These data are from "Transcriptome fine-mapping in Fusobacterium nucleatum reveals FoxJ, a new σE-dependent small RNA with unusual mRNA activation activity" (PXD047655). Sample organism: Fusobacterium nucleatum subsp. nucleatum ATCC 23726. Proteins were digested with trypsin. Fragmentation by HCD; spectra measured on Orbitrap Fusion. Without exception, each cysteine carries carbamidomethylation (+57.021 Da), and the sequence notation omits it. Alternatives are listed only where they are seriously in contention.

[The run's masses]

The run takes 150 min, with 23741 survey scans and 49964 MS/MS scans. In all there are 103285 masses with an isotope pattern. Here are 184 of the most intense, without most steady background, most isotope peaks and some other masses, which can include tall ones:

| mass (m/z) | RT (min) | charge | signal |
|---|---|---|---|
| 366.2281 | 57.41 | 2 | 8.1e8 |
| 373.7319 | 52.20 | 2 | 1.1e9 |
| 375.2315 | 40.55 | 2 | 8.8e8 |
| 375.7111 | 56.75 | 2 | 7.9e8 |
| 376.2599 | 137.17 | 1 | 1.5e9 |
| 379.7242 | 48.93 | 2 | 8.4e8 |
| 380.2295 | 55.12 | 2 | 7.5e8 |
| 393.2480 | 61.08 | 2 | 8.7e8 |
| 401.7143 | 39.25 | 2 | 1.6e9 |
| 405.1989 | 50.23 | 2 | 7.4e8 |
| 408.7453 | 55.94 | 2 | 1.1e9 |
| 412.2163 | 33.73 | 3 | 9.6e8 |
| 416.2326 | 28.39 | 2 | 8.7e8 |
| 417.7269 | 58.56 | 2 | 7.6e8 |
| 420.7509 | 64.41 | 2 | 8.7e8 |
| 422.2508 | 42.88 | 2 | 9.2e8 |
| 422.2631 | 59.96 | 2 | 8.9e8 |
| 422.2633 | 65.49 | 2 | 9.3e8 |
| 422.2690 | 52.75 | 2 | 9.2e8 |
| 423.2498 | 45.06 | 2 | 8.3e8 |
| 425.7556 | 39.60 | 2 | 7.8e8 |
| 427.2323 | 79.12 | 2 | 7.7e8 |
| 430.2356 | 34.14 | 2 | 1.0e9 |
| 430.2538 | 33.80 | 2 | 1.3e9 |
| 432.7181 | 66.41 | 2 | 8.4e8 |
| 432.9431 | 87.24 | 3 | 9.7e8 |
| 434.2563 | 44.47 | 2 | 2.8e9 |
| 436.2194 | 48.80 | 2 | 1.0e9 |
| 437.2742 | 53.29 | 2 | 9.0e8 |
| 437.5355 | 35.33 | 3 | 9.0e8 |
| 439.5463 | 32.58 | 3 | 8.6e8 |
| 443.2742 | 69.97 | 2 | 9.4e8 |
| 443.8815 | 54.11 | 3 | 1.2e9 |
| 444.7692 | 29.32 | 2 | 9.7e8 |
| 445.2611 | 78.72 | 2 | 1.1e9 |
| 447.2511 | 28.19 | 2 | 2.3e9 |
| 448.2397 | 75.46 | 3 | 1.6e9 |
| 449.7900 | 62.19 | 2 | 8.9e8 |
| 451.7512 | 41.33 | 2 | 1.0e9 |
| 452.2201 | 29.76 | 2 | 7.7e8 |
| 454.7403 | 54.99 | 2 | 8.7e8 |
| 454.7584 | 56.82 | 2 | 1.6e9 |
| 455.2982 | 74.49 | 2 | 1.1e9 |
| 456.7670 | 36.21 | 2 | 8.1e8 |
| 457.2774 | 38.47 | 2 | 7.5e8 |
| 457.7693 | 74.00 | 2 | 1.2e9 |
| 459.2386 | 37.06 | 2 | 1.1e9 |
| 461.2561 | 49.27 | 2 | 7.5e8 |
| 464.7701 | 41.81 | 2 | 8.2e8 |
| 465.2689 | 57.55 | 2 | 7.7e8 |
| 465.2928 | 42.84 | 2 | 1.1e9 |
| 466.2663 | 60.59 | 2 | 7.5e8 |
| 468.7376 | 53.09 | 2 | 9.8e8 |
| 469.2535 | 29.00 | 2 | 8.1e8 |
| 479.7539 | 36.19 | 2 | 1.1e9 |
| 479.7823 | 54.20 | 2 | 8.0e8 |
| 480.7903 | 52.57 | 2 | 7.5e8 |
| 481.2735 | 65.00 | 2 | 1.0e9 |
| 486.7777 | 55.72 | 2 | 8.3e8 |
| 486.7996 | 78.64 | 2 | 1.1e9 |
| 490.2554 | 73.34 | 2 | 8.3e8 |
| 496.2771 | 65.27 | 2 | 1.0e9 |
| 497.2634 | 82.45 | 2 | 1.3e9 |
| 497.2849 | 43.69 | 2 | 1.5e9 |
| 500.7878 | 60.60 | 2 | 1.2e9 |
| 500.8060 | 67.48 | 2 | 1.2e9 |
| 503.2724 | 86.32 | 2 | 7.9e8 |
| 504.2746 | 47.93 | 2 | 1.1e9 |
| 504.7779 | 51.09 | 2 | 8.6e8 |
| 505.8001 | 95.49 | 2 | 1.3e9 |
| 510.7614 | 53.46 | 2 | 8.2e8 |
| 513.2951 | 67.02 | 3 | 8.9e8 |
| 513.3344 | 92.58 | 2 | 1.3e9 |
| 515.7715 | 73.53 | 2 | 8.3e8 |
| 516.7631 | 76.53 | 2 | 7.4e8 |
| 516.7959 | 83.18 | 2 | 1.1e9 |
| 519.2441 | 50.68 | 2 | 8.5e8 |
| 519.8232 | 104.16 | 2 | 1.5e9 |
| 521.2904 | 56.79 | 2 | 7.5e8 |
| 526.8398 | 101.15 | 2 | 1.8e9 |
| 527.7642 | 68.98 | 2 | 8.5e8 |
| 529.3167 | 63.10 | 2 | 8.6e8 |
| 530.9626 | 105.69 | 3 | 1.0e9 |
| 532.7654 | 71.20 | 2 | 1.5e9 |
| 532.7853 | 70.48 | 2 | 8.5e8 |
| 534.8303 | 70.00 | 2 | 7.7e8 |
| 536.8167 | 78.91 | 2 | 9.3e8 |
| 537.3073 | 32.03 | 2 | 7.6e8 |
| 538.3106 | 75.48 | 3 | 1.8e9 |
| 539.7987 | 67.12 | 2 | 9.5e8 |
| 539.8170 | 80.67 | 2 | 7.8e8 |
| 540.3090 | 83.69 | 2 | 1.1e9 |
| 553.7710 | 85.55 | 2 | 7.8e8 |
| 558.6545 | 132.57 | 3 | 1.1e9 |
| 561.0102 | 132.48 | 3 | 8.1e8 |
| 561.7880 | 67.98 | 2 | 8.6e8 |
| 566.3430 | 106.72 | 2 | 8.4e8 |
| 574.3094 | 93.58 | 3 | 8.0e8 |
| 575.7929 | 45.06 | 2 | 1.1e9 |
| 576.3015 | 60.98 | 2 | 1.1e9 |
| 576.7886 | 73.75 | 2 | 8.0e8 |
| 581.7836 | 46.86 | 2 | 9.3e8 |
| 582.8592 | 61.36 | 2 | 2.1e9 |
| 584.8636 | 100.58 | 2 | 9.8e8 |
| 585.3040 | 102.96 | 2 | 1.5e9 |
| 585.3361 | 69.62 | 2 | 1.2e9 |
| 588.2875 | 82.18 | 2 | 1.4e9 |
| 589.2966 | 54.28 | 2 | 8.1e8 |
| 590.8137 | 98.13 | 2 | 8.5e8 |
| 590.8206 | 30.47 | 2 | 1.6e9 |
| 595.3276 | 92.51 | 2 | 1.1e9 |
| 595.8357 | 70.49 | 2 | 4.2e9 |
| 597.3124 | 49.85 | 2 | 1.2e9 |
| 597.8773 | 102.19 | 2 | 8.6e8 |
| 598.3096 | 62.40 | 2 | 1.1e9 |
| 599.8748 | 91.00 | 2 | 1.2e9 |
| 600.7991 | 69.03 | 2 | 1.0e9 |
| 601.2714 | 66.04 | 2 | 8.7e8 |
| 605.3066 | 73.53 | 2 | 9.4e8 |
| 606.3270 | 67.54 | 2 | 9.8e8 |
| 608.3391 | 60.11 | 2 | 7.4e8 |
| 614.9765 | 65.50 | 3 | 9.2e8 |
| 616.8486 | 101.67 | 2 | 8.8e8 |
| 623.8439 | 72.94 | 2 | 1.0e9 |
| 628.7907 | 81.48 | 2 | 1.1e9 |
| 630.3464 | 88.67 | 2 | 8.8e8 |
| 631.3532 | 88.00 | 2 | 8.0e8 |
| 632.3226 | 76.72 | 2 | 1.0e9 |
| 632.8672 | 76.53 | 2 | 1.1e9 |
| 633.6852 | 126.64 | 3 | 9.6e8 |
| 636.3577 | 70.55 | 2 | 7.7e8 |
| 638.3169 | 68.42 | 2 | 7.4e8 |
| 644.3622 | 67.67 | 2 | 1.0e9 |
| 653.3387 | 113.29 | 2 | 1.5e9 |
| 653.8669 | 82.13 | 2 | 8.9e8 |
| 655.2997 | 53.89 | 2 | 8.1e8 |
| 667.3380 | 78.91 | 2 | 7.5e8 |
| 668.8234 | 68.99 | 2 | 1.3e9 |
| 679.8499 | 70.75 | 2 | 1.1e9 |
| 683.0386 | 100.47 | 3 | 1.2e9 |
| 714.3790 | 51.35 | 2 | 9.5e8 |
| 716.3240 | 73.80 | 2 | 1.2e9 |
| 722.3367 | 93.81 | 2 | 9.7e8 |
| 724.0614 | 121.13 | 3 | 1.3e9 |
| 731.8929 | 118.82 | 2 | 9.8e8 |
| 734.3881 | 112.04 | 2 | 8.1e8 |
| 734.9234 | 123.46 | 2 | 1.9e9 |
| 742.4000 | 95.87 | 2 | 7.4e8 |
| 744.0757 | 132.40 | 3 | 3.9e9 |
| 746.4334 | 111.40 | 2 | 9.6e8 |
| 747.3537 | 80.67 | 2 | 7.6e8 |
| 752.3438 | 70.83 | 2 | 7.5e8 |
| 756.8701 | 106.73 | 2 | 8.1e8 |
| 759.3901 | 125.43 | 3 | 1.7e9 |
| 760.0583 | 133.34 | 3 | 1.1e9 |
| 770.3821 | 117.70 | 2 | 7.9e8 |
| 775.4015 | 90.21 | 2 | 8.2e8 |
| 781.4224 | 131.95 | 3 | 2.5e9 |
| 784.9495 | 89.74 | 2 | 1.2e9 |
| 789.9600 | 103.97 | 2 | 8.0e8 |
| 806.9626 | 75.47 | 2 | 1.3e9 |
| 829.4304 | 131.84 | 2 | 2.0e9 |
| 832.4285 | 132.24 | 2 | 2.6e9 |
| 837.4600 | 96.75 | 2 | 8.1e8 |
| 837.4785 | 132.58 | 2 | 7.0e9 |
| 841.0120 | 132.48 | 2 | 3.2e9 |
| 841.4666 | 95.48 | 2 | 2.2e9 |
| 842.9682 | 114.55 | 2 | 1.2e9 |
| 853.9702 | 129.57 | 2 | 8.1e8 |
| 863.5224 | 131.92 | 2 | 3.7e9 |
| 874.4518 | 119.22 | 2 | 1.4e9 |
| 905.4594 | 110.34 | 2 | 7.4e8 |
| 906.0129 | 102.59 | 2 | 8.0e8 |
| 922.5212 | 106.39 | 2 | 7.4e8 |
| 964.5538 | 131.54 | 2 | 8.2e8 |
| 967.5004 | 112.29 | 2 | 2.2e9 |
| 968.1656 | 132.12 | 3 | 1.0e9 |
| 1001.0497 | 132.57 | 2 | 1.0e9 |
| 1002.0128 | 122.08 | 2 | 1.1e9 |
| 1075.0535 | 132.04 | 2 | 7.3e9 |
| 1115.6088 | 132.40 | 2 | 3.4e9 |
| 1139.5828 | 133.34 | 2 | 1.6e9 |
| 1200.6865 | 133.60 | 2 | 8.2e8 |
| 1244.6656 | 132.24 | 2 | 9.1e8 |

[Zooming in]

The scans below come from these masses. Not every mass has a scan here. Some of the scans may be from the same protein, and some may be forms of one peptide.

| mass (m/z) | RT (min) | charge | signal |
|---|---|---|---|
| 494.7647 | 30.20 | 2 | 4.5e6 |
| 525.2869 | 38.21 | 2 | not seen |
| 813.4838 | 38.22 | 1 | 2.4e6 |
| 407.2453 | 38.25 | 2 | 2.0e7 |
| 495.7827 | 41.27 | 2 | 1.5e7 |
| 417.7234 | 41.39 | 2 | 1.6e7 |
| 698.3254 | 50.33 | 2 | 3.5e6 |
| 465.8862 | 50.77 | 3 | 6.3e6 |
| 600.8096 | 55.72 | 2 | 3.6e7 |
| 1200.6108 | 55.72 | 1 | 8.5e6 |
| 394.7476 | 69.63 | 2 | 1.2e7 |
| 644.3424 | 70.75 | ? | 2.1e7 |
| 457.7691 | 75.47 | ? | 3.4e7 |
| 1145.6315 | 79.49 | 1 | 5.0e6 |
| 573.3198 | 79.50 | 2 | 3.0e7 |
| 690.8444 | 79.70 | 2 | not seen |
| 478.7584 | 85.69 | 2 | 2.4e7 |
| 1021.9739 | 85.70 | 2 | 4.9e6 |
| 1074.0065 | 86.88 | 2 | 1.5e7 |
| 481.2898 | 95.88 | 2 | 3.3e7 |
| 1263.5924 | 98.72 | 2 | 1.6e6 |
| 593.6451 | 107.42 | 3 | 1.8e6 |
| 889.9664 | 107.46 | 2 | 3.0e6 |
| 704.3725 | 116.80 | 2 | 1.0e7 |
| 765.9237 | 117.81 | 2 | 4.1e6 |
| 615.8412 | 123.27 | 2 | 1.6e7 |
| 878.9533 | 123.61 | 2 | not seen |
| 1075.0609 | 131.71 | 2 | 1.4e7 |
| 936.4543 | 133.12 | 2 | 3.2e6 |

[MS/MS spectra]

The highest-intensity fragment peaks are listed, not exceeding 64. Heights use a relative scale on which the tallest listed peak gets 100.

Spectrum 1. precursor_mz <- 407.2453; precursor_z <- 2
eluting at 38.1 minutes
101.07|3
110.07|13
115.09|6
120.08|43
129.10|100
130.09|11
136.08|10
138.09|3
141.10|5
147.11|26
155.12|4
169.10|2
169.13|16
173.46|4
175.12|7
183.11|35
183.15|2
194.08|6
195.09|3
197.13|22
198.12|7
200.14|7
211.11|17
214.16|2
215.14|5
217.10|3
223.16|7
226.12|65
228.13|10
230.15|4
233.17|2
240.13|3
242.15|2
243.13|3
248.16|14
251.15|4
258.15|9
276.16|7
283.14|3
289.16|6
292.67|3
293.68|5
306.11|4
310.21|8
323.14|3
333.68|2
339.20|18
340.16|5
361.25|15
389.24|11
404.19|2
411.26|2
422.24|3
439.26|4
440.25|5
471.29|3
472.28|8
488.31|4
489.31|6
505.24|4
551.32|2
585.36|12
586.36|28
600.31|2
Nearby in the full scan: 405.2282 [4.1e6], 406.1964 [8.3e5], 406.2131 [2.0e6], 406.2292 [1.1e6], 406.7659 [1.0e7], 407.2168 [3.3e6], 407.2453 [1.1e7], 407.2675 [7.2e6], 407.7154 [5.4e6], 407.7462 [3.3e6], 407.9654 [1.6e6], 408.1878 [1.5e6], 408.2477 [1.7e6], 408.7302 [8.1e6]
Candidates, best first: {"LNPQITK": "firm, 99%"}
From: Putative acyl carrier protein (HMPREF0397_0910, D5RCH5)
Peak annotations: 147.11 y1, 248.16 y2, 361.25 y3, 489.31 y4, 586.36 y5, 293.68 y5++, 228.13 b2, 129.10 y1-H2O, 130.09 y1-NH3, 230.15 y2-H2O, 471.29 y4-H2O, 472.28 y4-NH3, 211.11 b2-NH3, 200.14 a2, 339.20 internal PQI, 340.16 internal NPQ, 440.25 internal PQIT, 101.07 immonium Q

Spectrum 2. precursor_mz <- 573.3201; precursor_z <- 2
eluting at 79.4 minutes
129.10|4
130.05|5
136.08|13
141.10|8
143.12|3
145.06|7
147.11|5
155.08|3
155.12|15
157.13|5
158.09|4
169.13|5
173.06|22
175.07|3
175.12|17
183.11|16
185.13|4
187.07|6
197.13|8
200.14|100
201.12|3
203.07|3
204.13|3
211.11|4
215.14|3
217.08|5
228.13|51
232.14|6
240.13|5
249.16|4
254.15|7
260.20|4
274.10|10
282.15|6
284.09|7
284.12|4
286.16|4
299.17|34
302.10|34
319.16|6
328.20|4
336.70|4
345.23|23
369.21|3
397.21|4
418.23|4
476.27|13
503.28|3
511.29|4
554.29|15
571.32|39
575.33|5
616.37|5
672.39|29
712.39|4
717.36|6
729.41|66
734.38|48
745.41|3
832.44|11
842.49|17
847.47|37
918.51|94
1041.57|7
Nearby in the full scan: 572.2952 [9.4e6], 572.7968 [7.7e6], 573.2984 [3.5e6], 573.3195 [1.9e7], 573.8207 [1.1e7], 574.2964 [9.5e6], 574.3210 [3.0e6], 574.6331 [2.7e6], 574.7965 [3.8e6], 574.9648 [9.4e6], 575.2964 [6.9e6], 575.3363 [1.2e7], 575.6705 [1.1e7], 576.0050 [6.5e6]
Candidates, best first: {"NIAIYPEGLR": "firm, 99%"}
From: Putative acyl carrier protein (HMPREF0397_0910, D5RCH5)
Peak annotations: 175.12 y1, 345.23 y3, 571.32 y5, 286.16 y5++, 734.38 y6, 847.47 y7, 918.51 y8, 228.13 b2, 299.17 b3, 158.09 y1-NH3, 328.20 y3-NH3, 554.29 y5-NH3, 717.36 y6-NH3, 211.11 b2-NH3, 282.15 b3-NH3, 200.14 a2, 157.13 internal IA-CO, 185.13 internal IA, 187.07 internal EG, 284.12 internal PEG, 397.21 internal PEGL, 136.08 immonium Y

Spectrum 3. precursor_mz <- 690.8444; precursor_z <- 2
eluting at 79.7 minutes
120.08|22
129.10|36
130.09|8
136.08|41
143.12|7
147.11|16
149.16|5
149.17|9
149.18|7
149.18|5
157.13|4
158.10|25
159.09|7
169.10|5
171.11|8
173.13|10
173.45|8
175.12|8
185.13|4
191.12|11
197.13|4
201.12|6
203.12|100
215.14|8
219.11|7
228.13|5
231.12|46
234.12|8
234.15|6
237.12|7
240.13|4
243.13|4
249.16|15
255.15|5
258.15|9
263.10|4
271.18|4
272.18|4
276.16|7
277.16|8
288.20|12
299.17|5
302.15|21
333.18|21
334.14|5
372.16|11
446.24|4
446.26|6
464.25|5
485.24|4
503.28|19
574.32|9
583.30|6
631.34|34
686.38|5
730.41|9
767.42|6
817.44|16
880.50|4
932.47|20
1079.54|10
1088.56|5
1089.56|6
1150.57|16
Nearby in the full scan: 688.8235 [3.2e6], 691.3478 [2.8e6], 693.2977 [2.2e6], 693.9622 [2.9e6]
Candidates, best first: {"MVAFDSVGAGIGEK": "firm, 99%"}
From: Ethanolamine utilization protein EutN/carboxysome structural protein Ccml (eutN, D5RF30)
Peak annotations: 147.11 y1, 276.16 y2, 333.18 y3, 446.26 y4, 503.28 y5, 574.32 y6, 631.34 y7, 730.41 y8, 817.44 y9, 932.47 y10, 1079.54 y11, 1150.57 y12, 231.12 b2, 302.15 b3, 129.10 y1-H2O, 130.09 y1-NH3, 258.15 y2-H2O, 203.12 a2, 143.12 internal VA-CO, 171.11 internal VA, 191.12 internal AF-CO, 219.11 internal AF, 228.13 internal VGA, 263.10 internal FD, 299.17 internal GAGI, 334.14 internal AFD, 120.08 immonium F

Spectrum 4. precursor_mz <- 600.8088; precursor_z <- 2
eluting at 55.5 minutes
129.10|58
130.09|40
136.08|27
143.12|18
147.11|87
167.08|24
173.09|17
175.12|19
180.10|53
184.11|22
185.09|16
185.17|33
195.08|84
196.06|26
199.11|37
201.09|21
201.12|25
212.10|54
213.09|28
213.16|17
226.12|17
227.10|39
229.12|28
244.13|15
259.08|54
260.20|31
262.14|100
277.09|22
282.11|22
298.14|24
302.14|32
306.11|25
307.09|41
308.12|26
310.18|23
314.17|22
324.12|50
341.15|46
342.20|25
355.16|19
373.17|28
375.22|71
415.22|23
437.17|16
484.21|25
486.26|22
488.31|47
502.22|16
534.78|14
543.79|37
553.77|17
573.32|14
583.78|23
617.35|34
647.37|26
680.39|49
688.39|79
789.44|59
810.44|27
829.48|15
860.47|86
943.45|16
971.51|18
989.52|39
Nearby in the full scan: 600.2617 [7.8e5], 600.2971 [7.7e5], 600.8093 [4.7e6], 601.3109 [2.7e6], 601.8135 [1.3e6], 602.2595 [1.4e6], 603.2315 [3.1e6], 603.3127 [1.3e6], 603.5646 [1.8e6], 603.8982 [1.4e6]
Candidates, best first: {"NPEATAEIIDK": "firm, 99%"}
From: Putative acyl carrier protein (HMPREF0397_0910, D5RCH5)
Peak annotations: 147.11 y1, 262.14 y2, 375.22 y3, 488.31 y4, 617.35 y5, 688.39 y6, 789.44 y7, 860.47 y8, 989.52 y9, 543.79 y10++, 212.10 b2, 341.15 b3, 129.10 y1-H2O, 130.09 y1-NH3, 244.13 y2-H2O, 971.51 y9-H2O, 486.26 y9-H2O++, 534.78 y10-H2O++, 195.08 b2-NH3, 324.12 b3-NH3, 184.11 a2, 173.09 internal AT, 199.11 internal PE-CO, 201.09 internal EA, 201.12 internal ID-CO, 227.10 internal PE, 229.12 internal ID, 298.14 internal PEA, 302.14 internal EAT, 314.17 internal AEI, 342.20 internal IID, 373.17 internal EATA, 415.22 internal TAEI

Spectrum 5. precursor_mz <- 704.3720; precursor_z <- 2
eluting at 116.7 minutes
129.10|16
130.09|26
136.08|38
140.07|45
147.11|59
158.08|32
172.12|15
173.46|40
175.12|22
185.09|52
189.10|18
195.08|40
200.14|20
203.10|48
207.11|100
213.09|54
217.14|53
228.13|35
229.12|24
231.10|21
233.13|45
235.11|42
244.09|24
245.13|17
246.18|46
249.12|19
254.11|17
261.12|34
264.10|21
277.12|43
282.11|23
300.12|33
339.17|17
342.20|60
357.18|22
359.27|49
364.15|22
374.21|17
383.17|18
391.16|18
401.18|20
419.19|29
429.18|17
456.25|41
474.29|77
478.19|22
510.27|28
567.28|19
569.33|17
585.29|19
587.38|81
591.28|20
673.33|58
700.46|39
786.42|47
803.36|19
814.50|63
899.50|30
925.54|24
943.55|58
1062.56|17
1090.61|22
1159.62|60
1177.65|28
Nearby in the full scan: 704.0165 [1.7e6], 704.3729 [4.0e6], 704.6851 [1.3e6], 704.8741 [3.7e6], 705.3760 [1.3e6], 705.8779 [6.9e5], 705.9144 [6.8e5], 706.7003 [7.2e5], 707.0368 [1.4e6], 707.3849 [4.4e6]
Candidates, best first: {"ETSFENIIDLVK": "firm, 99%"}
From: Histidine racemase (hisR, D5RFM4)
Peak annotations: 147.11 y1, 246.18 y2, 359.27 y3, 474.29 y4, 587.38 y5, 700.46 y6, 814.50 y7, 943.55 y8, 1090.61 y9, 1177.65 y10, 231.10 b2, 129.10 y1-H2O, 130.09 y1-NH3, 925.54 y8-H2O, 213.09 b2-H2O, 300.12 b3-H2O, 803.36 b7-H2O, 203.10 a2, 339.17 internal ENI-H2O, 342.20 internal IID, 357.18 internal ENI, 364.15 internal SFE, 391.16 internal FEN, 456.25 internal NIID, 478.19 internal SFEN
Probable second peptide in the scan: MLSFEGNTAPYLLYTYAR (3+, m/z 704.02): 175.12 y1, 245.13 b2, 510.27 y4, 673.33 y5, 786.42 y6, 899.50 y7, 1062.56 y8, 1159.62 y9

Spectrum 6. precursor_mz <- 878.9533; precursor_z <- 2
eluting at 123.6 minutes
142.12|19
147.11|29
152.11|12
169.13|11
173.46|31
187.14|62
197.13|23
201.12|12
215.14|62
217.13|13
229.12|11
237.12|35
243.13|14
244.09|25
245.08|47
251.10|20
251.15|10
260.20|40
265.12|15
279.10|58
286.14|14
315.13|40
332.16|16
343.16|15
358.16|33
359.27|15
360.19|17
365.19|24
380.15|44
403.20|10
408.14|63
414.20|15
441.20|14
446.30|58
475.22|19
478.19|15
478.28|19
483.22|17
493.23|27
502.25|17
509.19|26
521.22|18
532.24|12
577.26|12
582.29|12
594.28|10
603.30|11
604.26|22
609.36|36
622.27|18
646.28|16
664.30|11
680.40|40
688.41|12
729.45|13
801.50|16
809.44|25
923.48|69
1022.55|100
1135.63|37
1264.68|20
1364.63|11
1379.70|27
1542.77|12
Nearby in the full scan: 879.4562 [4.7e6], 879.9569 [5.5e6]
Candidates, best first: {"LTYDEIVNEAYSVIK": "firm, 99%"}
From: Putative acyl carrier protein (HMPREF0397_0910, D5RCH5)
Peak annotations: 147.11 y1, 260.20 y2, 359.27 y3, 446.30 y4, 609.36 y5, 680.40 y6, 809.44 y7, 923.48 y8, 1022.55 y9, 1135.63 y10, 1264.68 y11, 1379.70 y12, 1542.77 y13, 215.14 b2, 493.23 b4, 622.27 b5, 197.13 b2-H2O, 360.19 b3-H2O, 475.22 b4-H2O, 604.26 b5-H2O, 187.14 a2, 594.28 a5, 237.12 internal TY-CO, 243.13 internal EI, 244.09 internal NE, 245.08 internal DE, 251.10 internal YS, 265.12 internal TY, 279.10 internal YD, 315.13 internal NEA, 343.16 internal VNE, 358.16 internal DEI, 380.15 internal TYD, 408.14 internal YDE, 414.20 internal VNEA, 478.19 internal NEAY, 509.19 internal TYDE, 521.22 internal YDEI

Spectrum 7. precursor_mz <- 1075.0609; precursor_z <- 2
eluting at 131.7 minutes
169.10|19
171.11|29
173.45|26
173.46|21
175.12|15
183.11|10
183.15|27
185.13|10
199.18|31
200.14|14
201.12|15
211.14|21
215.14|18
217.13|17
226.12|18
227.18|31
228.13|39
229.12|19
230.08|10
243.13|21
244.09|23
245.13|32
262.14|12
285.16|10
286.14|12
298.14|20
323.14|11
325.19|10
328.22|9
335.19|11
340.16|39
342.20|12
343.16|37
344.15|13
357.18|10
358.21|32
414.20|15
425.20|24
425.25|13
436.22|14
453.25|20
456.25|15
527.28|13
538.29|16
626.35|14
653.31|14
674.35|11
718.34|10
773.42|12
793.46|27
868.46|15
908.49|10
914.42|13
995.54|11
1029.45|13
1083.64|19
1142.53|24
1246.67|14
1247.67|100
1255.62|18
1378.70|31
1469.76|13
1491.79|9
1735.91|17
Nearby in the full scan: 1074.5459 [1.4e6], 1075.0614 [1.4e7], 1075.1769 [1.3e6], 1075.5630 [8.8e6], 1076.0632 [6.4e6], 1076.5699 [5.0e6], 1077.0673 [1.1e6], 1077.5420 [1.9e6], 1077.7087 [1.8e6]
Candidates, best first: {"INPAGNITILIDNFDIYDK": "firm, 99%"}
From: Histidine racemase (hisR, D5RFM4)
Peak annotations: 262.14 y2, 425.20 y3, 538.29 y4, 653.31 y5, 914.42 y7, 1029.45 y8, 1142.53 y9, 1255.62 y10, 1469.76 y12, 228.13 b2, 325.19 b3, 453.25 b5, 868.46 y15-H2O++, 436.22 b5-NH3, 200.14 a2, 425.25 a5, 226.12 internal PAG, 285.16 internal GNI, 328.22 internal ITI, 340.16 internal NPAG, 342.20 internal LID, 343.16 internal IDN, 456.25 internal LIDN

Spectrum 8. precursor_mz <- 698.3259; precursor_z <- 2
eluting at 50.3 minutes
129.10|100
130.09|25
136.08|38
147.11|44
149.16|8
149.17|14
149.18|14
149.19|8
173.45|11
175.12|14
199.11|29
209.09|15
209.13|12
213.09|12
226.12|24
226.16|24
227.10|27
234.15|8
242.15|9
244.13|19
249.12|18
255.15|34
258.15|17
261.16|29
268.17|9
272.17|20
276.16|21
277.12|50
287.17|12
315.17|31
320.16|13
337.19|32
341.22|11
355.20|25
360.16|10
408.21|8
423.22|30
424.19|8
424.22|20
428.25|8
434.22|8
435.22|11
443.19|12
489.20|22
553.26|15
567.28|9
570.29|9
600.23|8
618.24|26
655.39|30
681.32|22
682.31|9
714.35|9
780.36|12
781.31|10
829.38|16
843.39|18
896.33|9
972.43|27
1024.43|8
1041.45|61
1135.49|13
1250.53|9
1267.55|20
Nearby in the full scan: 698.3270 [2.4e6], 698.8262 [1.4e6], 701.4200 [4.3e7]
Candidates, best first: {"KPEPDFEEYNK": "firm, 99%"}
From: Putative acyl carrier protein (HMPREF0397_0910, D5RCH5)
Peak annotations: 147.11 y1, 261.16 y2, 424.22 y3, 553.26 y4, 682.31 y5, 829.38 y6, 1041.45 y8, 1267.55 y10, 226.16 b2, 355.20 b3, 567.28 b5, 714.35 b6, 843.39 b7, 972.43 b8, 1135.49 b9, 129.10 y1-H2O, 130.09 y1-NH3, 244.13 y2-NH3, 1024.43 y8-NH3, 1250.53 y10-NH3, 209.13 b2-NH3, 337.19 b3-H2O, 435.22 b4-NH3, 360.16 internal PDF, 489.20 internal EPDF, 618.24 internal PDFEE, 781.31 internal PDFEEY, 136.08 immonium Y

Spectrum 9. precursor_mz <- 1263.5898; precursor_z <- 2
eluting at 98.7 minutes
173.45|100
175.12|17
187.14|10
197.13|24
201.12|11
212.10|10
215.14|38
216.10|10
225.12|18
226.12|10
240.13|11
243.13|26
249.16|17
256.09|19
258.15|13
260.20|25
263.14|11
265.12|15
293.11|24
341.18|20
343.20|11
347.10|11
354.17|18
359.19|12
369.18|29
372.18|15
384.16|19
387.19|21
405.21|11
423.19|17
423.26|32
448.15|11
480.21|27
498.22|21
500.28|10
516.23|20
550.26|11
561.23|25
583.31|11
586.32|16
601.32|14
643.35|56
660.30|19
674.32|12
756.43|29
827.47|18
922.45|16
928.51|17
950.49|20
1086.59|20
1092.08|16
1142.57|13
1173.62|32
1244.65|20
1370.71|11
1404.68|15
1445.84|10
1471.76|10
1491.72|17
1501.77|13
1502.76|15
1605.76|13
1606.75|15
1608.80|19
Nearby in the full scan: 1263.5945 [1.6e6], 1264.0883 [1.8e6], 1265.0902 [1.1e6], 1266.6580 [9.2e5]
Candidates, best first: {"ELESGIYENSCASGTTALGYYLK": "firm, 99%"}
From: Histidine racemase (hisR, D5RFM4)
Peak annotations: 260.20 y2, 423.26 y3, 586.32 y4, 643.35 y5, 756.43 y6, 827.47 y7, 928.51 y8, 1086.59 y10, 1173.62 y11, 1244.65 y12, 1404.68 y13, 1491.72 y14, 1605.76 y15, 243.13 b2, 372.18 b3, 516.23 b5, 225.12 b2-H2O, 354.17 b3-H2O, 498.22 b5-H2O, 215.14 a2, 216.10 internal ASG, 240.13 internal SGI-H2O, 258.15 internal SGI, 343.20 internal TALG, 384.16 internal GYY, 387.19 internal LESG, 405.21 internal ALGY, 1606.75 y15 13C

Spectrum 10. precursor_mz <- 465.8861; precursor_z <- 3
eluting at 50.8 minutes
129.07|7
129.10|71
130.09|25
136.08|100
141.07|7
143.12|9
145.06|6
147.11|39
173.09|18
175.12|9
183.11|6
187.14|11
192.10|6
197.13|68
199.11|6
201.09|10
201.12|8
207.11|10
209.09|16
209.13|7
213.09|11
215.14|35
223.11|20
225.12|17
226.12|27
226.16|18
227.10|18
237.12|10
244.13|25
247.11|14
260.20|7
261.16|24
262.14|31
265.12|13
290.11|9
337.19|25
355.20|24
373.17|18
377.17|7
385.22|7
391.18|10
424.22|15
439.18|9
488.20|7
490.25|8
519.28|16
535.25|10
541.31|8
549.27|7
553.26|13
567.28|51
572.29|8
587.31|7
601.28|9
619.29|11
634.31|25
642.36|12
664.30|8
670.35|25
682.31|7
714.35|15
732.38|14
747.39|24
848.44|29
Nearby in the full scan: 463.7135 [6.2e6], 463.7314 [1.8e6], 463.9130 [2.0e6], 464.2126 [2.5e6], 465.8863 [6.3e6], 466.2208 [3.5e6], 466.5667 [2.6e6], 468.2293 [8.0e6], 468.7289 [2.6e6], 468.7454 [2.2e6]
Same neutral mass as scan 8, at another charge and at about the same time. The peaks in common include scan 8's b3, b5, b6, y1, y2, y3, y4 and y5.
Candidates, best first: {"KPEPDFEEYNK": "firm, 99%"}
From: Putative acyl carrier protein (HMPREF0397_0910, D5RCH5)
Peak annotations: 147.11 y1, 261.16 y2, 424.22 y3, 553.26 y4, 682.31 y5, 226.16 b2, 355.20 b3, 567.28 b5, 714.35 b6, 129.10 y1-H2O, 130.09 y1-NH3, 244.13 y2-NH3, 535.25 y4-H2O, 664.30 y5-H2O, 209.13 b2-NH3, 337.19 b3-H2O, 549.27 b5-H2O, 439.18 internal PEPD, 136.08 immonium Y
Probable second peptide in the scan: ELGSYTLDKEDK (3+, m/z 466.57): 262.14 y2, 391.18 y3, 519.28 y4, 634.31 y5, 747.39 y6, 848.44 y7

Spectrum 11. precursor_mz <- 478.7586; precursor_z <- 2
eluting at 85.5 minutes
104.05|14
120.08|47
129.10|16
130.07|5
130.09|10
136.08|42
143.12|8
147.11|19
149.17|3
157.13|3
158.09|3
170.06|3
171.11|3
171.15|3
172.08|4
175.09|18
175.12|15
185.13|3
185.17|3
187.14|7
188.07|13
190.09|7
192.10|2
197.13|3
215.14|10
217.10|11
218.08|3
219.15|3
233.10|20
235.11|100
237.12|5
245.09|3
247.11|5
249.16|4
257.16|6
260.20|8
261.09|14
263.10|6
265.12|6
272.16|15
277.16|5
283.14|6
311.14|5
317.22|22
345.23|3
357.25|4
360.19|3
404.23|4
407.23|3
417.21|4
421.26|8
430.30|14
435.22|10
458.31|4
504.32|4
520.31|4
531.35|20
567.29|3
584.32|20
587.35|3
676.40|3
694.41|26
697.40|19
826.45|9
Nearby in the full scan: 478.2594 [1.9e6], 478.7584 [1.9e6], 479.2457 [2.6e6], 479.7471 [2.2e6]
Candidates, best first: {"DFYTLGIK": "firm, 99%"}
From: Putative acyl carrier protein (HMPREF0397_0910, D5RCH5)
Peak annotations: 147.11 y1, 260.20 y2, 317.22 y3, 430.30 y4, 531.35 y5, 694.41 y6, 263.10 b2, 129.10 y1-H2O, 130.09 y1-NH3, 676.40 y6-H2O, 245.09 b2-H2O, 235.11 a2, 143.12 internal LG-CO, 171.11 internal LG, 187.14 internal TL-CO, 197.13 internal TL-H2O, 215.14 internal TL, 237.12 internal YT-CO, 247.11 internal YT-H2O, 265.12 internal YT, 272.16 internal TLG, 283.14 internal FY-CO, 311.14 internal FY, 435.22 internal YTLG, 120.08 immonium F, 136.08 immonium Y
Probable second peptide in the scan: MEIYFVR (2+, m/z 479.25): 175.12 y1, 261.09 b2, 421.26 y3, 584.32 y4, 697.40 y5, 826.45 y6

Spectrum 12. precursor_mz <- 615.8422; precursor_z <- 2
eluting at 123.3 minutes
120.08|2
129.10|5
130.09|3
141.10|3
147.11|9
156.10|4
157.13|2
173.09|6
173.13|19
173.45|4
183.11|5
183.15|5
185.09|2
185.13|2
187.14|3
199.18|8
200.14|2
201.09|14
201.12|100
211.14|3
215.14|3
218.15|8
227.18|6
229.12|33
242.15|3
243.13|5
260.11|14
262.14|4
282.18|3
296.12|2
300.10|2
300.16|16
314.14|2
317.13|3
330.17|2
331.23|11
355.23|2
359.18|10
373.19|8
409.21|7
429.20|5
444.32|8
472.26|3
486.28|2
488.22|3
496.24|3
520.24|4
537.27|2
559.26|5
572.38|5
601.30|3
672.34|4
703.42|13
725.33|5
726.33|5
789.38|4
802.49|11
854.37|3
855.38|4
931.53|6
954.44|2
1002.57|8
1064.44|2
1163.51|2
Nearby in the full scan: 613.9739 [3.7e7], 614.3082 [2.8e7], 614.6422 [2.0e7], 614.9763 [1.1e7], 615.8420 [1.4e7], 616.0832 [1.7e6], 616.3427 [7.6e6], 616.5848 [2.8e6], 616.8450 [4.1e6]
Candidates, best first: {"DIAEVMQILAK": "firm, 99%"}
From: Putative acyl carrier protein (HMPREF0397_0910, D5RCH5)
Peak annotations: 147.11 y1, 218.15 y2, 331.23 y3, 444.32 y4, 572.38 y5, 703.42 y6, 802.49 y7, 931.53 y8, 1002.57 y9, 229.12 b2, 300.16 b3, 429.20 b4, 129.10 y1-H2O, 130.09 y1-NH3, 200.14 y2-H2O, 201.12 a2, 157.13 internal IA-CO, 173.09 internal AE-CO, 185.13 internal IA, 199.18 internal IL-CO, 201.09 internal AE, 227.18 internal IL, 242.15 internal QI, 260.11 internal MQ, 355.23 internal QIL, 359.18 internal VMQ, 373.19 internal MQI, 472.26 internal VMQI, 486.28 internal MQIL, 488.22 internal EVMQ

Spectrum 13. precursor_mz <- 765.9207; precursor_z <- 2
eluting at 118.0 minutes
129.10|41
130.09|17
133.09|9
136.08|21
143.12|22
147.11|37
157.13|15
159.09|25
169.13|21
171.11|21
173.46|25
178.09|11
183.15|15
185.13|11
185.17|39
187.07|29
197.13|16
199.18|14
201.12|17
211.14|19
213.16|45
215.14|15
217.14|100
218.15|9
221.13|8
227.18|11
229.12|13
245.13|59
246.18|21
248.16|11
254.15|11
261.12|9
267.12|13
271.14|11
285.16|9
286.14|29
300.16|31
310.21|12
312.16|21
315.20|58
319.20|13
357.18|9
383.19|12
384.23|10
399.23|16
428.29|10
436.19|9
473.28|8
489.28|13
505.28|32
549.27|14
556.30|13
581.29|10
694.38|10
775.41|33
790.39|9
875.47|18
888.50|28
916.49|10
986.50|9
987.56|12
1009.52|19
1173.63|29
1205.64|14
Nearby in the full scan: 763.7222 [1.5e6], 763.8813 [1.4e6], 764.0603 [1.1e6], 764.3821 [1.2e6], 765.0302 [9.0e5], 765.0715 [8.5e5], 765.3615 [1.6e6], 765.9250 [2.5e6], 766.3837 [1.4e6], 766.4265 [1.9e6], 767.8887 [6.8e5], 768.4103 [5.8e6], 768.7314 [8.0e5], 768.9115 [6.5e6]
Candidates, best first: {"MLIGEVIGNVWATK": "firm, 99%"}
From: Ethanolamine utilization protein EutN/carboxysome structural protein Ccml (eutN, D5RF30)
Peak annotations: 147.11 y1, 248.16 y2, 319.20 y3, 505.28 y4, 775.41 y7, 888.50 y8, 987.56 y9, 1173.63 y11, 245.13 b2, 129.10 y1-H2O, 130.09 y1-NH3, 217.14 a2, 271.14 internal GNV, 285.16 internal IGN, 286.14 internal GEV, 300.16 internal IGE, 384.23 internal VIGN, 399.23 internal IGEV, 159.09 immonium W

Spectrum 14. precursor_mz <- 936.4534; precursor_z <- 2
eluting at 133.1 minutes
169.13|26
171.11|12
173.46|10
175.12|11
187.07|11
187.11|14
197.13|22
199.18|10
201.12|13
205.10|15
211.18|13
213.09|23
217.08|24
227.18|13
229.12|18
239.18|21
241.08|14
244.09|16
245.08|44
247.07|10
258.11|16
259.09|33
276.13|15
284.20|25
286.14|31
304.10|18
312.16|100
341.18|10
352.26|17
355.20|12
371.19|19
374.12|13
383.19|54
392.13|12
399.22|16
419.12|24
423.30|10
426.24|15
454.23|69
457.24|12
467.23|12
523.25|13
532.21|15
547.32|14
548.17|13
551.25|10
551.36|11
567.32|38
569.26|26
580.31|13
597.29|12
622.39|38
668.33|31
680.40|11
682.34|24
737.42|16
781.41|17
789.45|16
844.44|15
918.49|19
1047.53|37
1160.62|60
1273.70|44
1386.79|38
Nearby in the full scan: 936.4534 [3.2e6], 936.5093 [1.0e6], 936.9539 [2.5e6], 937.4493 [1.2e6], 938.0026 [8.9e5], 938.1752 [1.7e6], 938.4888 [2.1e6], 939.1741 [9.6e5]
Candidates, best first: {"DVPVDAAIIGIIDGMDEE": "good, 90%"}
From: Ethanolamine utilization protein EutN/carboxysome structural protein Ccml (eutN, D5RF30)
Peak annotations: 392.13 y3, 312.16 b3, 597.29 b6, 668.33 b7, 781.41 b8, 259.09 y2-H2O, 374.12 y3-H2O, 187.11 a2

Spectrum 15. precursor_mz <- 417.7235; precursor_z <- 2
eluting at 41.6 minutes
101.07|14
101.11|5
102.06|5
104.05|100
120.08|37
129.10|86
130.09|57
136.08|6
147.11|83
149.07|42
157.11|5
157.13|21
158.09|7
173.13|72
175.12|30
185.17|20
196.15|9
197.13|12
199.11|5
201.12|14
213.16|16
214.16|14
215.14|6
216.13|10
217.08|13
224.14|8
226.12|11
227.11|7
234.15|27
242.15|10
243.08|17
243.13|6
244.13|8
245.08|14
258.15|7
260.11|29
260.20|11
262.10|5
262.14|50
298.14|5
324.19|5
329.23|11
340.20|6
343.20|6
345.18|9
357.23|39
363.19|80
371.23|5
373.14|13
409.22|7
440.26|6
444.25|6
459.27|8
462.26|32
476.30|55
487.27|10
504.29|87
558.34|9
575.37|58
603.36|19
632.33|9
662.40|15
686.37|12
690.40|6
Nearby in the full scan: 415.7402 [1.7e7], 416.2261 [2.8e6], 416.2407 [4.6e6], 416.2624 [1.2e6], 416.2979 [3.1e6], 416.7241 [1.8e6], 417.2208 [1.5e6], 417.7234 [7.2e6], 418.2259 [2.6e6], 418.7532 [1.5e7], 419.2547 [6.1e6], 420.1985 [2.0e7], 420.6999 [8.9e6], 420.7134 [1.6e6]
Candidates, best first: {"MQIVTDK": "firm, 98%"}
From: Putative acyl carrier protein (HMPREF0397_0910, D5RCH5)
Peak annotations: 147.11 y1, 262.14 y2, 363.19 y3, 462.26 y4, 260.11 b2, 129.10 y1-H2O, 130.09 y1-NH3, 244.13 y2-H2O, 345.18 y3-H2O, 444.25 y4-H2O, 686.37 y6-NH3, 343.20 y6-H2O++, 243.08 b2-NH3, 101.07 immonium Q, 101.11 immonium K, 104.05 immonium M

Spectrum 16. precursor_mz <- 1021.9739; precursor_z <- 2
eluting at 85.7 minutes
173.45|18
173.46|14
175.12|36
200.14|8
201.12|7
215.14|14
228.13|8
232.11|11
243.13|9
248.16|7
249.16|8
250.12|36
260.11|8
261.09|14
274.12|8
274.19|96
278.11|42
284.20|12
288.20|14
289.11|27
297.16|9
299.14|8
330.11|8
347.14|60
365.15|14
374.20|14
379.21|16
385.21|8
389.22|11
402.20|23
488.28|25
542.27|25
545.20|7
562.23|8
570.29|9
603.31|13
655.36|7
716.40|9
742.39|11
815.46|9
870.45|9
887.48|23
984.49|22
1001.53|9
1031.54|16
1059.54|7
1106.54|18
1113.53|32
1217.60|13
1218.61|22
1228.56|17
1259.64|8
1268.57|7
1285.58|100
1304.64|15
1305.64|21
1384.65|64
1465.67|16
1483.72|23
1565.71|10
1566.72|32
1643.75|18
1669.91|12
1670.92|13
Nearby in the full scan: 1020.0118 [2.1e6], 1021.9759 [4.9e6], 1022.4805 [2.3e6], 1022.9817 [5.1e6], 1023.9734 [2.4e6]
Candidates, best first: {"NYSITCSGESEVLDVDVR": "firm, 99%"}
From: Histidine racemase (hisR, D5RFM4)
Peak annotations: 175.12 y1, 274.19 y2, 389.22 y3, 488.28 y4, 603.31 y5, 716.40 y6, 815.46 y7, 1031.54 y9, 1217.60 y11, 1304.64 y12, 1565.71 y14, 278.11 b2, 365.15 b3, 260.11 b2-H2O, 261.09 b2-NH3, 347.14 b3-H2O, 250.12 a2, 1305.64 y12 13C

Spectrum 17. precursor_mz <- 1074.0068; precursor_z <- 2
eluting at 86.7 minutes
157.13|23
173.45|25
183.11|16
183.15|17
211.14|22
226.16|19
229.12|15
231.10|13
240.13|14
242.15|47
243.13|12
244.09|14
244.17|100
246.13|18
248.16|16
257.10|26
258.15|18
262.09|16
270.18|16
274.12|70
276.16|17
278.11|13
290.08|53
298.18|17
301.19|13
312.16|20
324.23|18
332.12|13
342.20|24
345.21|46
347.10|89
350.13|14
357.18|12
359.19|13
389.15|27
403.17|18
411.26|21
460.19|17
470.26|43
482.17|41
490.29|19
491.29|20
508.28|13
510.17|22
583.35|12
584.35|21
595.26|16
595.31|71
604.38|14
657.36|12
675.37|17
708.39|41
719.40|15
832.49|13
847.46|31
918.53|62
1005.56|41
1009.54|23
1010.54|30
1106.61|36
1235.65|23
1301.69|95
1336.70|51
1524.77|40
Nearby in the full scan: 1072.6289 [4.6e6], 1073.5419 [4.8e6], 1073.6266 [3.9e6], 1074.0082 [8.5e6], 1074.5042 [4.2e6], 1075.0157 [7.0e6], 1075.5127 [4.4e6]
Candidates, best first: {"ICEGYGMTETSPIISYTPK": "firm, 99%"}
From: Putative acyl carrier protein (HMPREF0397_0910, D5RCH5)
Peak annotations: 244.17 y2, 345.21 y3, 508.28 y4, 595.31 y5, 708.39 y6, 918.53 y8, 1005.56 y9, 1106.61 y10, 1235.65 y11, 1336.70 y12, 1524.77 y14, 274.12 b2, 403.17 b3, 460.19 b4, 226.16 y2-H2O, 246.13 a2, 278.11 internal GYG, 298.18 internal SPI, 324.23 internal PII, 332.12 internal EGY-H2O, 347.10 internal CEG, 350.13 internal EGY, 411.26 internal SPII, 510.17 internal CEGY, 675.37 internal PIISYT

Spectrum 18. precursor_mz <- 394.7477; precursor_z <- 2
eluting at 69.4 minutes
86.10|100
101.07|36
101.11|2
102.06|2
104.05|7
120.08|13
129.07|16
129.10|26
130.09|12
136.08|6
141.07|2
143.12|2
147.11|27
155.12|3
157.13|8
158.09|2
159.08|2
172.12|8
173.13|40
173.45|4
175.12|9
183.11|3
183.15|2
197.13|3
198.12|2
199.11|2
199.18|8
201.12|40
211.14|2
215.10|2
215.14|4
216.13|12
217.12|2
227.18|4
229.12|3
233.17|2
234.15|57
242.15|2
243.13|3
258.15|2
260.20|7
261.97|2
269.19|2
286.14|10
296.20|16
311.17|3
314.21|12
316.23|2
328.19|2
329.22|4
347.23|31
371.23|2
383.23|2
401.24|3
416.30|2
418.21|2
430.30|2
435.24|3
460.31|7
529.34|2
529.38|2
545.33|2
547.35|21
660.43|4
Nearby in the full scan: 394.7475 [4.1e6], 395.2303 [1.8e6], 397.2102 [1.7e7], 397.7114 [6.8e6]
Candidates, best first: {"GALSILSK": "firm, 99%"}
From: Putative acyl carrier protein (HMPREF0397_0910, D5RCH5)
Peak annotations: 147.11 y1, 234.15 y2, 347.23 y3, 460.31 y4, 547.35 y5, 660.43 y6, 129.07 b2, 242.15 b3, 129.10 y1-H2O, 130.09 y1-NH3, 216.13 y2-H2O, 217.12 y2-NH3, 329.22 y3-H2O, 529.34 y5-H2O, 311.17 b4-H2O, 101.07 a2, 173.13 internal LS-CO, 183.11 internal LS-H2O, 199.18 internal IL-CO, 201.12 internal LS, 227.18 internal IL, 296.20 internal LSI-H2O, 314.21 internal LSI, 401.24 internal SILS, 86.10 immonium L/I, 101.11 immonium K

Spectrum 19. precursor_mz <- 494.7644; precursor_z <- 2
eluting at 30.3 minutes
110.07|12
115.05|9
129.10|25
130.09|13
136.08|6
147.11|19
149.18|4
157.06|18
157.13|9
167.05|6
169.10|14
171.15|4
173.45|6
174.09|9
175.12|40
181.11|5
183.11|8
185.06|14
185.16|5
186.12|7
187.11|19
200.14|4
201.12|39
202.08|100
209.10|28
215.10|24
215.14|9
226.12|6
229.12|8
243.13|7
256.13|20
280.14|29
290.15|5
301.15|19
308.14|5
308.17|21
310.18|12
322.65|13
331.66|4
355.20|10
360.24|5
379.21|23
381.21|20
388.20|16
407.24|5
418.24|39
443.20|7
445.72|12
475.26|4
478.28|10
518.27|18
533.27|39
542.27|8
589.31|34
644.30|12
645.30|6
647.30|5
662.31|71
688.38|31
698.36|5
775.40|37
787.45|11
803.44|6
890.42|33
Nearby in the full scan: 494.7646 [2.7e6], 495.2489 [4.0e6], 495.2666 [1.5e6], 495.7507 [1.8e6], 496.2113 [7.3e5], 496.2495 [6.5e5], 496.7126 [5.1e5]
Candidates, best first: {"SNVVAHAYK": "firm, 99%"}
From: Glycerol-3-phosphate responsive antiterminator (glpP, D5R9W6)
Peak annotations: 147.11 y1, 310.18 y2, 381.21 y3, 518.27 y4, 589.31 y5, 688.38 y6, 787.45 y7, 202.08 b2, 301.15 b3, 129.10 y1-H2O, 130.09 y1-NH3, 185.06 b2-NH3, 174.09 a2, 280.14 internal AHA, 308.17 internal VAH, 379.21 internal VAHA, 407.24 internal VVAH, 443.20 internal AHAY, 110.07 immonium H, 136.08 immonium Y

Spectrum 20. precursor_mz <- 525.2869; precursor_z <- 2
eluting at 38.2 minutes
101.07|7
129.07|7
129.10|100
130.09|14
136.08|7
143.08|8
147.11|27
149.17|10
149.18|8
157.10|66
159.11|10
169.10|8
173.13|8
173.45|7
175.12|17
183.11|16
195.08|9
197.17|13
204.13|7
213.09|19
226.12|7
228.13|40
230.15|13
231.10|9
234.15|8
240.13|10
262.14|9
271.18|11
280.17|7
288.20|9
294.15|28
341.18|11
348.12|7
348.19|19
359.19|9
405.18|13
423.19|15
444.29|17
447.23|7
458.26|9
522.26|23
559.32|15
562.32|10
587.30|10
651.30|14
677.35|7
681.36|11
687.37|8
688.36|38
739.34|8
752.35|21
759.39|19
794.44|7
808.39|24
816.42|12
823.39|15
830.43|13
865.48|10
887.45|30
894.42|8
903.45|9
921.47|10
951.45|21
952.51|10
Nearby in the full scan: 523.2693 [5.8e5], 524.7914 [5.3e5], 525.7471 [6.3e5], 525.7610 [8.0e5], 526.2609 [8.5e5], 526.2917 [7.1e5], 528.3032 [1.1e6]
Candidates, best first: {"KIMDTINSK": "good, 90%"}
From: Putative acyl carrier protein (HMPREF0397_0910, D5RCH5)
Peak annotations: 147.11 y1, 234.15 y2, 348.19 y3, 562.32 y5, 677.35 y6, 808.39 y7, 921.47 y8, 816.42 b7, 903.45 b8, 129.10 y1-H2O, 130.09 y1-NH3
Probable second peptide in the scan: VGAATEVEM[Oxidation]K (2+, m/z 525.76): 157.10 b2, 228.13 b3, 294.15 y2, 423.19 y3, 522.26 y4, 651.30 y5, 752.35 y6, 823.39 y7, 894.42 y8, 951.45 y9

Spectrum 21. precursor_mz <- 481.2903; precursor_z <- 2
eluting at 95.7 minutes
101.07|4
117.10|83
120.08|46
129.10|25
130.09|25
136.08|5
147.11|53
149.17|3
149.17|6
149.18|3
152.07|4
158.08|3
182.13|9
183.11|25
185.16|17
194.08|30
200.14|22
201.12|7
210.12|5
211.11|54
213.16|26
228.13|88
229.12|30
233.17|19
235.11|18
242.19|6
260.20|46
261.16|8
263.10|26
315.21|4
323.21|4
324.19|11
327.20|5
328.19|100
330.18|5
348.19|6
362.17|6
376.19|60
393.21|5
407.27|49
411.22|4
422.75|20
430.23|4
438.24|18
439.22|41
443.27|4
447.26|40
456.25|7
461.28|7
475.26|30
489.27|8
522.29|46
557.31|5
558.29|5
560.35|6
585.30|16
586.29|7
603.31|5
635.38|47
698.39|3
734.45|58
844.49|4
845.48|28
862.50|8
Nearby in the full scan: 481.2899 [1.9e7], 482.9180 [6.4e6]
Candidates, best first: {"VQVLDFIK": "firm, 99%"}
From: Histidine racemase (hisR, D5RFM4)
Peak annotations: 147.11 y1, 260.20 y2, 407.27 y3, 522.29 y4, 635.38 y5, 734.45 y6, 862.50 y7, 228.13 b2, 327.20 b3, 129.10 y1-H2O, 130.09 y1-NH3, 242.19 y2-H2O, 844.49 y7-H2O, 845.48 y7-NH3, 422.75 y7-H2O++, 210.12 b2-H2O, 211.11 b2-NH3, 200.14 a2, 185.16 internal VL-CO, 201.12 internal LD-CO, 213.16 internal VL, 229.12 internal LD, 233.17 internal FI-CO, 235.11 internal DF-CO, 261.16 internal FI, 263.10 internal DF, 328.19 internal VLD, 376.19 internal LDF, 456.25 internal QVLD, 475.26 internal VLDF, 489.27 internal LDFI, 101.07 immonium Q, 120.08 immonium F

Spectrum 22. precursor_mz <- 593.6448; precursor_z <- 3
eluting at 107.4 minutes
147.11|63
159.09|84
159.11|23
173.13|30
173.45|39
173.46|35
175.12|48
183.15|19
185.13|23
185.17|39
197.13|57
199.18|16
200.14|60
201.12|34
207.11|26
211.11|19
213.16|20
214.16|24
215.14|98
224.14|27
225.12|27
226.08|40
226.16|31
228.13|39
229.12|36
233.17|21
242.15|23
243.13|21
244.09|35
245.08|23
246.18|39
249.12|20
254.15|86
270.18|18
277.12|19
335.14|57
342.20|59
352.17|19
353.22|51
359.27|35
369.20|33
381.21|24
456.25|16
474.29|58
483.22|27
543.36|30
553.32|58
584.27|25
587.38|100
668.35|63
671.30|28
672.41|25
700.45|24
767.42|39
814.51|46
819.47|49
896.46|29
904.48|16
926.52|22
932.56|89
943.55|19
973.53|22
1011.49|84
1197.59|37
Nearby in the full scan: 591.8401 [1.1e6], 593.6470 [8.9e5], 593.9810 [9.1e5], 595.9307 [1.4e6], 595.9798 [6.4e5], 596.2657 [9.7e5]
Relative to scan 5, the neutral mass is about 371.18 Da heavier. Shared peaks include scan 5's y1, y2, y3, y4, y5, y7 and y8.
Candidates, best first: {"ENKETSFENIIDLVK": "firm, 99%"}
From: Histidine racemase (hisR, D5RFM4)
Peak annotations: 147.11 y1, 246.18 y2, 359.27 y3, 474.29 y4, 587.38 y5, 814.51 y7, 943.55 y8, 244.09 b2, 926.52 y8-NH3, 226.08 b2-H2O, 584.27 b5-H2O, 671.30 b6-H2O, 342.20 internal IID, 456.25 internal NIID
Probable second peptide in the scan: EIGVIASVDEVDAIGHR (3+, m/z 593.98): 175.12 y1, 243.13 b2, 369.20 y3, 553.32 y5, 668.35 y6, 767.42 y7, 896.46 y8, 1011.49 y9, 1197.59 y11

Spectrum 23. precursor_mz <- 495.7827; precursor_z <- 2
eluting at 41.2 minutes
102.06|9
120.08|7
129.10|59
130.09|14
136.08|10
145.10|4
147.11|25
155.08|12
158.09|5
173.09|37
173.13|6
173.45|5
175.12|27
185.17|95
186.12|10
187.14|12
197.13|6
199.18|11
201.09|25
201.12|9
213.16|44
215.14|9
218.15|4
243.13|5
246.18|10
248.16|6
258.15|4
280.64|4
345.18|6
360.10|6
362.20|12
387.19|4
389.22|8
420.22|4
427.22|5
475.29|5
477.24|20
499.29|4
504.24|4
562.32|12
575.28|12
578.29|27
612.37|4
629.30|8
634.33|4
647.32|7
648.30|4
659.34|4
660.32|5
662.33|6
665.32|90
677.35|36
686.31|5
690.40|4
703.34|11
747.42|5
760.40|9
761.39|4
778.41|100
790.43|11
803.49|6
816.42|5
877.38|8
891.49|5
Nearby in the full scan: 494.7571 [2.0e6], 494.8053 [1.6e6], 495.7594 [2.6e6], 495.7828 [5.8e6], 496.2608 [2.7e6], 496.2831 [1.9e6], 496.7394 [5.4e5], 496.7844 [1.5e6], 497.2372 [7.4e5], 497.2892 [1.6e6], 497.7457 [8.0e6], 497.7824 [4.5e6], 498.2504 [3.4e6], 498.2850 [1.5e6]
Candidates, best first: {"VIISTGSSAR": "firm, 99%"}
From: Ethanolamine utilization protein EutN/carboxysome structural protein Ccml (eutN, D5RF30)
Peak annotations: 175.12 y1, 420.22 y4, 477.24 y5, 578.29 y6, 665.32 y7, 778.41 y8, 891.49 y9, 213.16 b2, 158.09 y1-NH3, 280.64 y6-H2O++, 647.32 y7-H2O, 648.30 y7-NH3, 760.40 y8-H2O, 185.17 a2, 173.13 internal IS-CO, 201.12 internal IS

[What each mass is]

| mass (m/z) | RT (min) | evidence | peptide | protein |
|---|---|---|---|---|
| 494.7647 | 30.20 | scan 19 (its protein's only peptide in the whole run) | SNVVAHAYK | glpP (rests on one peptide) |
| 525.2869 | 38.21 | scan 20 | KIMDTINSK | Putative acyl carrier protein (D5RCH5) |
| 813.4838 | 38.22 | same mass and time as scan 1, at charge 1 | LNPQITK | Putative acyl carrier protein (D5RCH5) |
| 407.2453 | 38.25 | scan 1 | LNPQITK | Putative acyl carrier protein (D5RCH5) |
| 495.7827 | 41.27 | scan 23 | VIISTGSSAR | eutN |
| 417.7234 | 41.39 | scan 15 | MQIVTDK | Putative acyl carrier protein (D5RCH5) |
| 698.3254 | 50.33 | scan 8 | KPEPDFEEYNK | Putative acyl carrier protein (D5RCH5) |
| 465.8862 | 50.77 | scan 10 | KPEPDFEEYNK | Putative acyl carrier protein (D5RCH5) |
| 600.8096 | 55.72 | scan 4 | NPEATAEIIDK | Putative acyl carrier protein (D5RCH5) |
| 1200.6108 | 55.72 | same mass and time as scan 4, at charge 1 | NPEATAEIIDK | Putative acyl carrier protein (D5RCH5) |
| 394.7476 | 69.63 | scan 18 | GALSILSK | Putative acyl carrier protein (D5RCH5) |
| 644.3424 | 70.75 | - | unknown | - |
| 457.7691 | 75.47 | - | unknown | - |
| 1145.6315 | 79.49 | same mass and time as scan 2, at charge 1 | NIAIYPEGLR | Putative acyl carrier protein (D5RCH5) |
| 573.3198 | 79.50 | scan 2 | NIAIYPEGLR | Putative acyl carrier protein (D5RCH5) |
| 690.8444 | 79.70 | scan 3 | MVAFDSVGAGIGEK | eutN |
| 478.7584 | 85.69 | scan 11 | DFYTLGIK | Putative acyl carrier protein (D5RCH5) |
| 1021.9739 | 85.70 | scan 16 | NYSITCSGESEVLDVDVR | hisR |
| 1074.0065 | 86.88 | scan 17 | ICEGYGMTETSPIISYTPK | Putative acyl carrier protein (D5RCH5) |
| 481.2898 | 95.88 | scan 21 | VQVLDFIK | hisR |
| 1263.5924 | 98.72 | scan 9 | ELESGIYENSCASGTTALGYYLK | hisR |
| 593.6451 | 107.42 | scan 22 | ENKETSFENIIDLVK | hisR |
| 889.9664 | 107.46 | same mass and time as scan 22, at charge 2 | ENKETSFENIIDLVK | hisR |
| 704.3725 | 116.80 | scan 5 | ETSFENIIDLVK | hisR |
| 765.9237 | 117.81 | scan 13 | MLIGEVIGNVWATK | eutN |
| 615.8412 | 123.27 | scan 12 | DIAEVMQILAK | Putative acyl carrier protein (D5RCH5) |
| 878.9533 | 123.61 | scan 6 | LTYDEIVNEAYSVIK | Putative acyl carrier protein (D5RCH5) |
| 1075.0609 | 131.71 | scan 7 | INPAGNITILIDNFDIYDK | hisR |
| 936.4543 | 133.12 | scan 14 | DVPVDAAIIGIIDGMDEE | eutN |

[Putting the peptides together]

- Scans 1, 2, 4, 6, 8, 10, 11, 12, 15, 17, 18 and 20: 11 peptides of Putative acyl carrier protein (HMPREF0397_0910, D5RCH5). These scans cover residues 1-7, 103-110, 249-257, 301-334, 373-383, 524-534, 718-728, 735-744 and 805-819 of its 828 residues.
- Scans 3, 13, 14 and 23: 4 peptides of Ethanolamine utilization protein EutN/carboxysome structural protein Ccml (eutN, D5RF30). These scans cover residues 1-14, 35-58 and 65-82 of its 82 residues.
- Scans 5, 7, 9, 16, 21 and 22: 6 peptides of Histidine racemase (hisR, D5RFM4). These scans cover residues 5-31, 90-107, 154-168 and 199-221 of its 263 residues.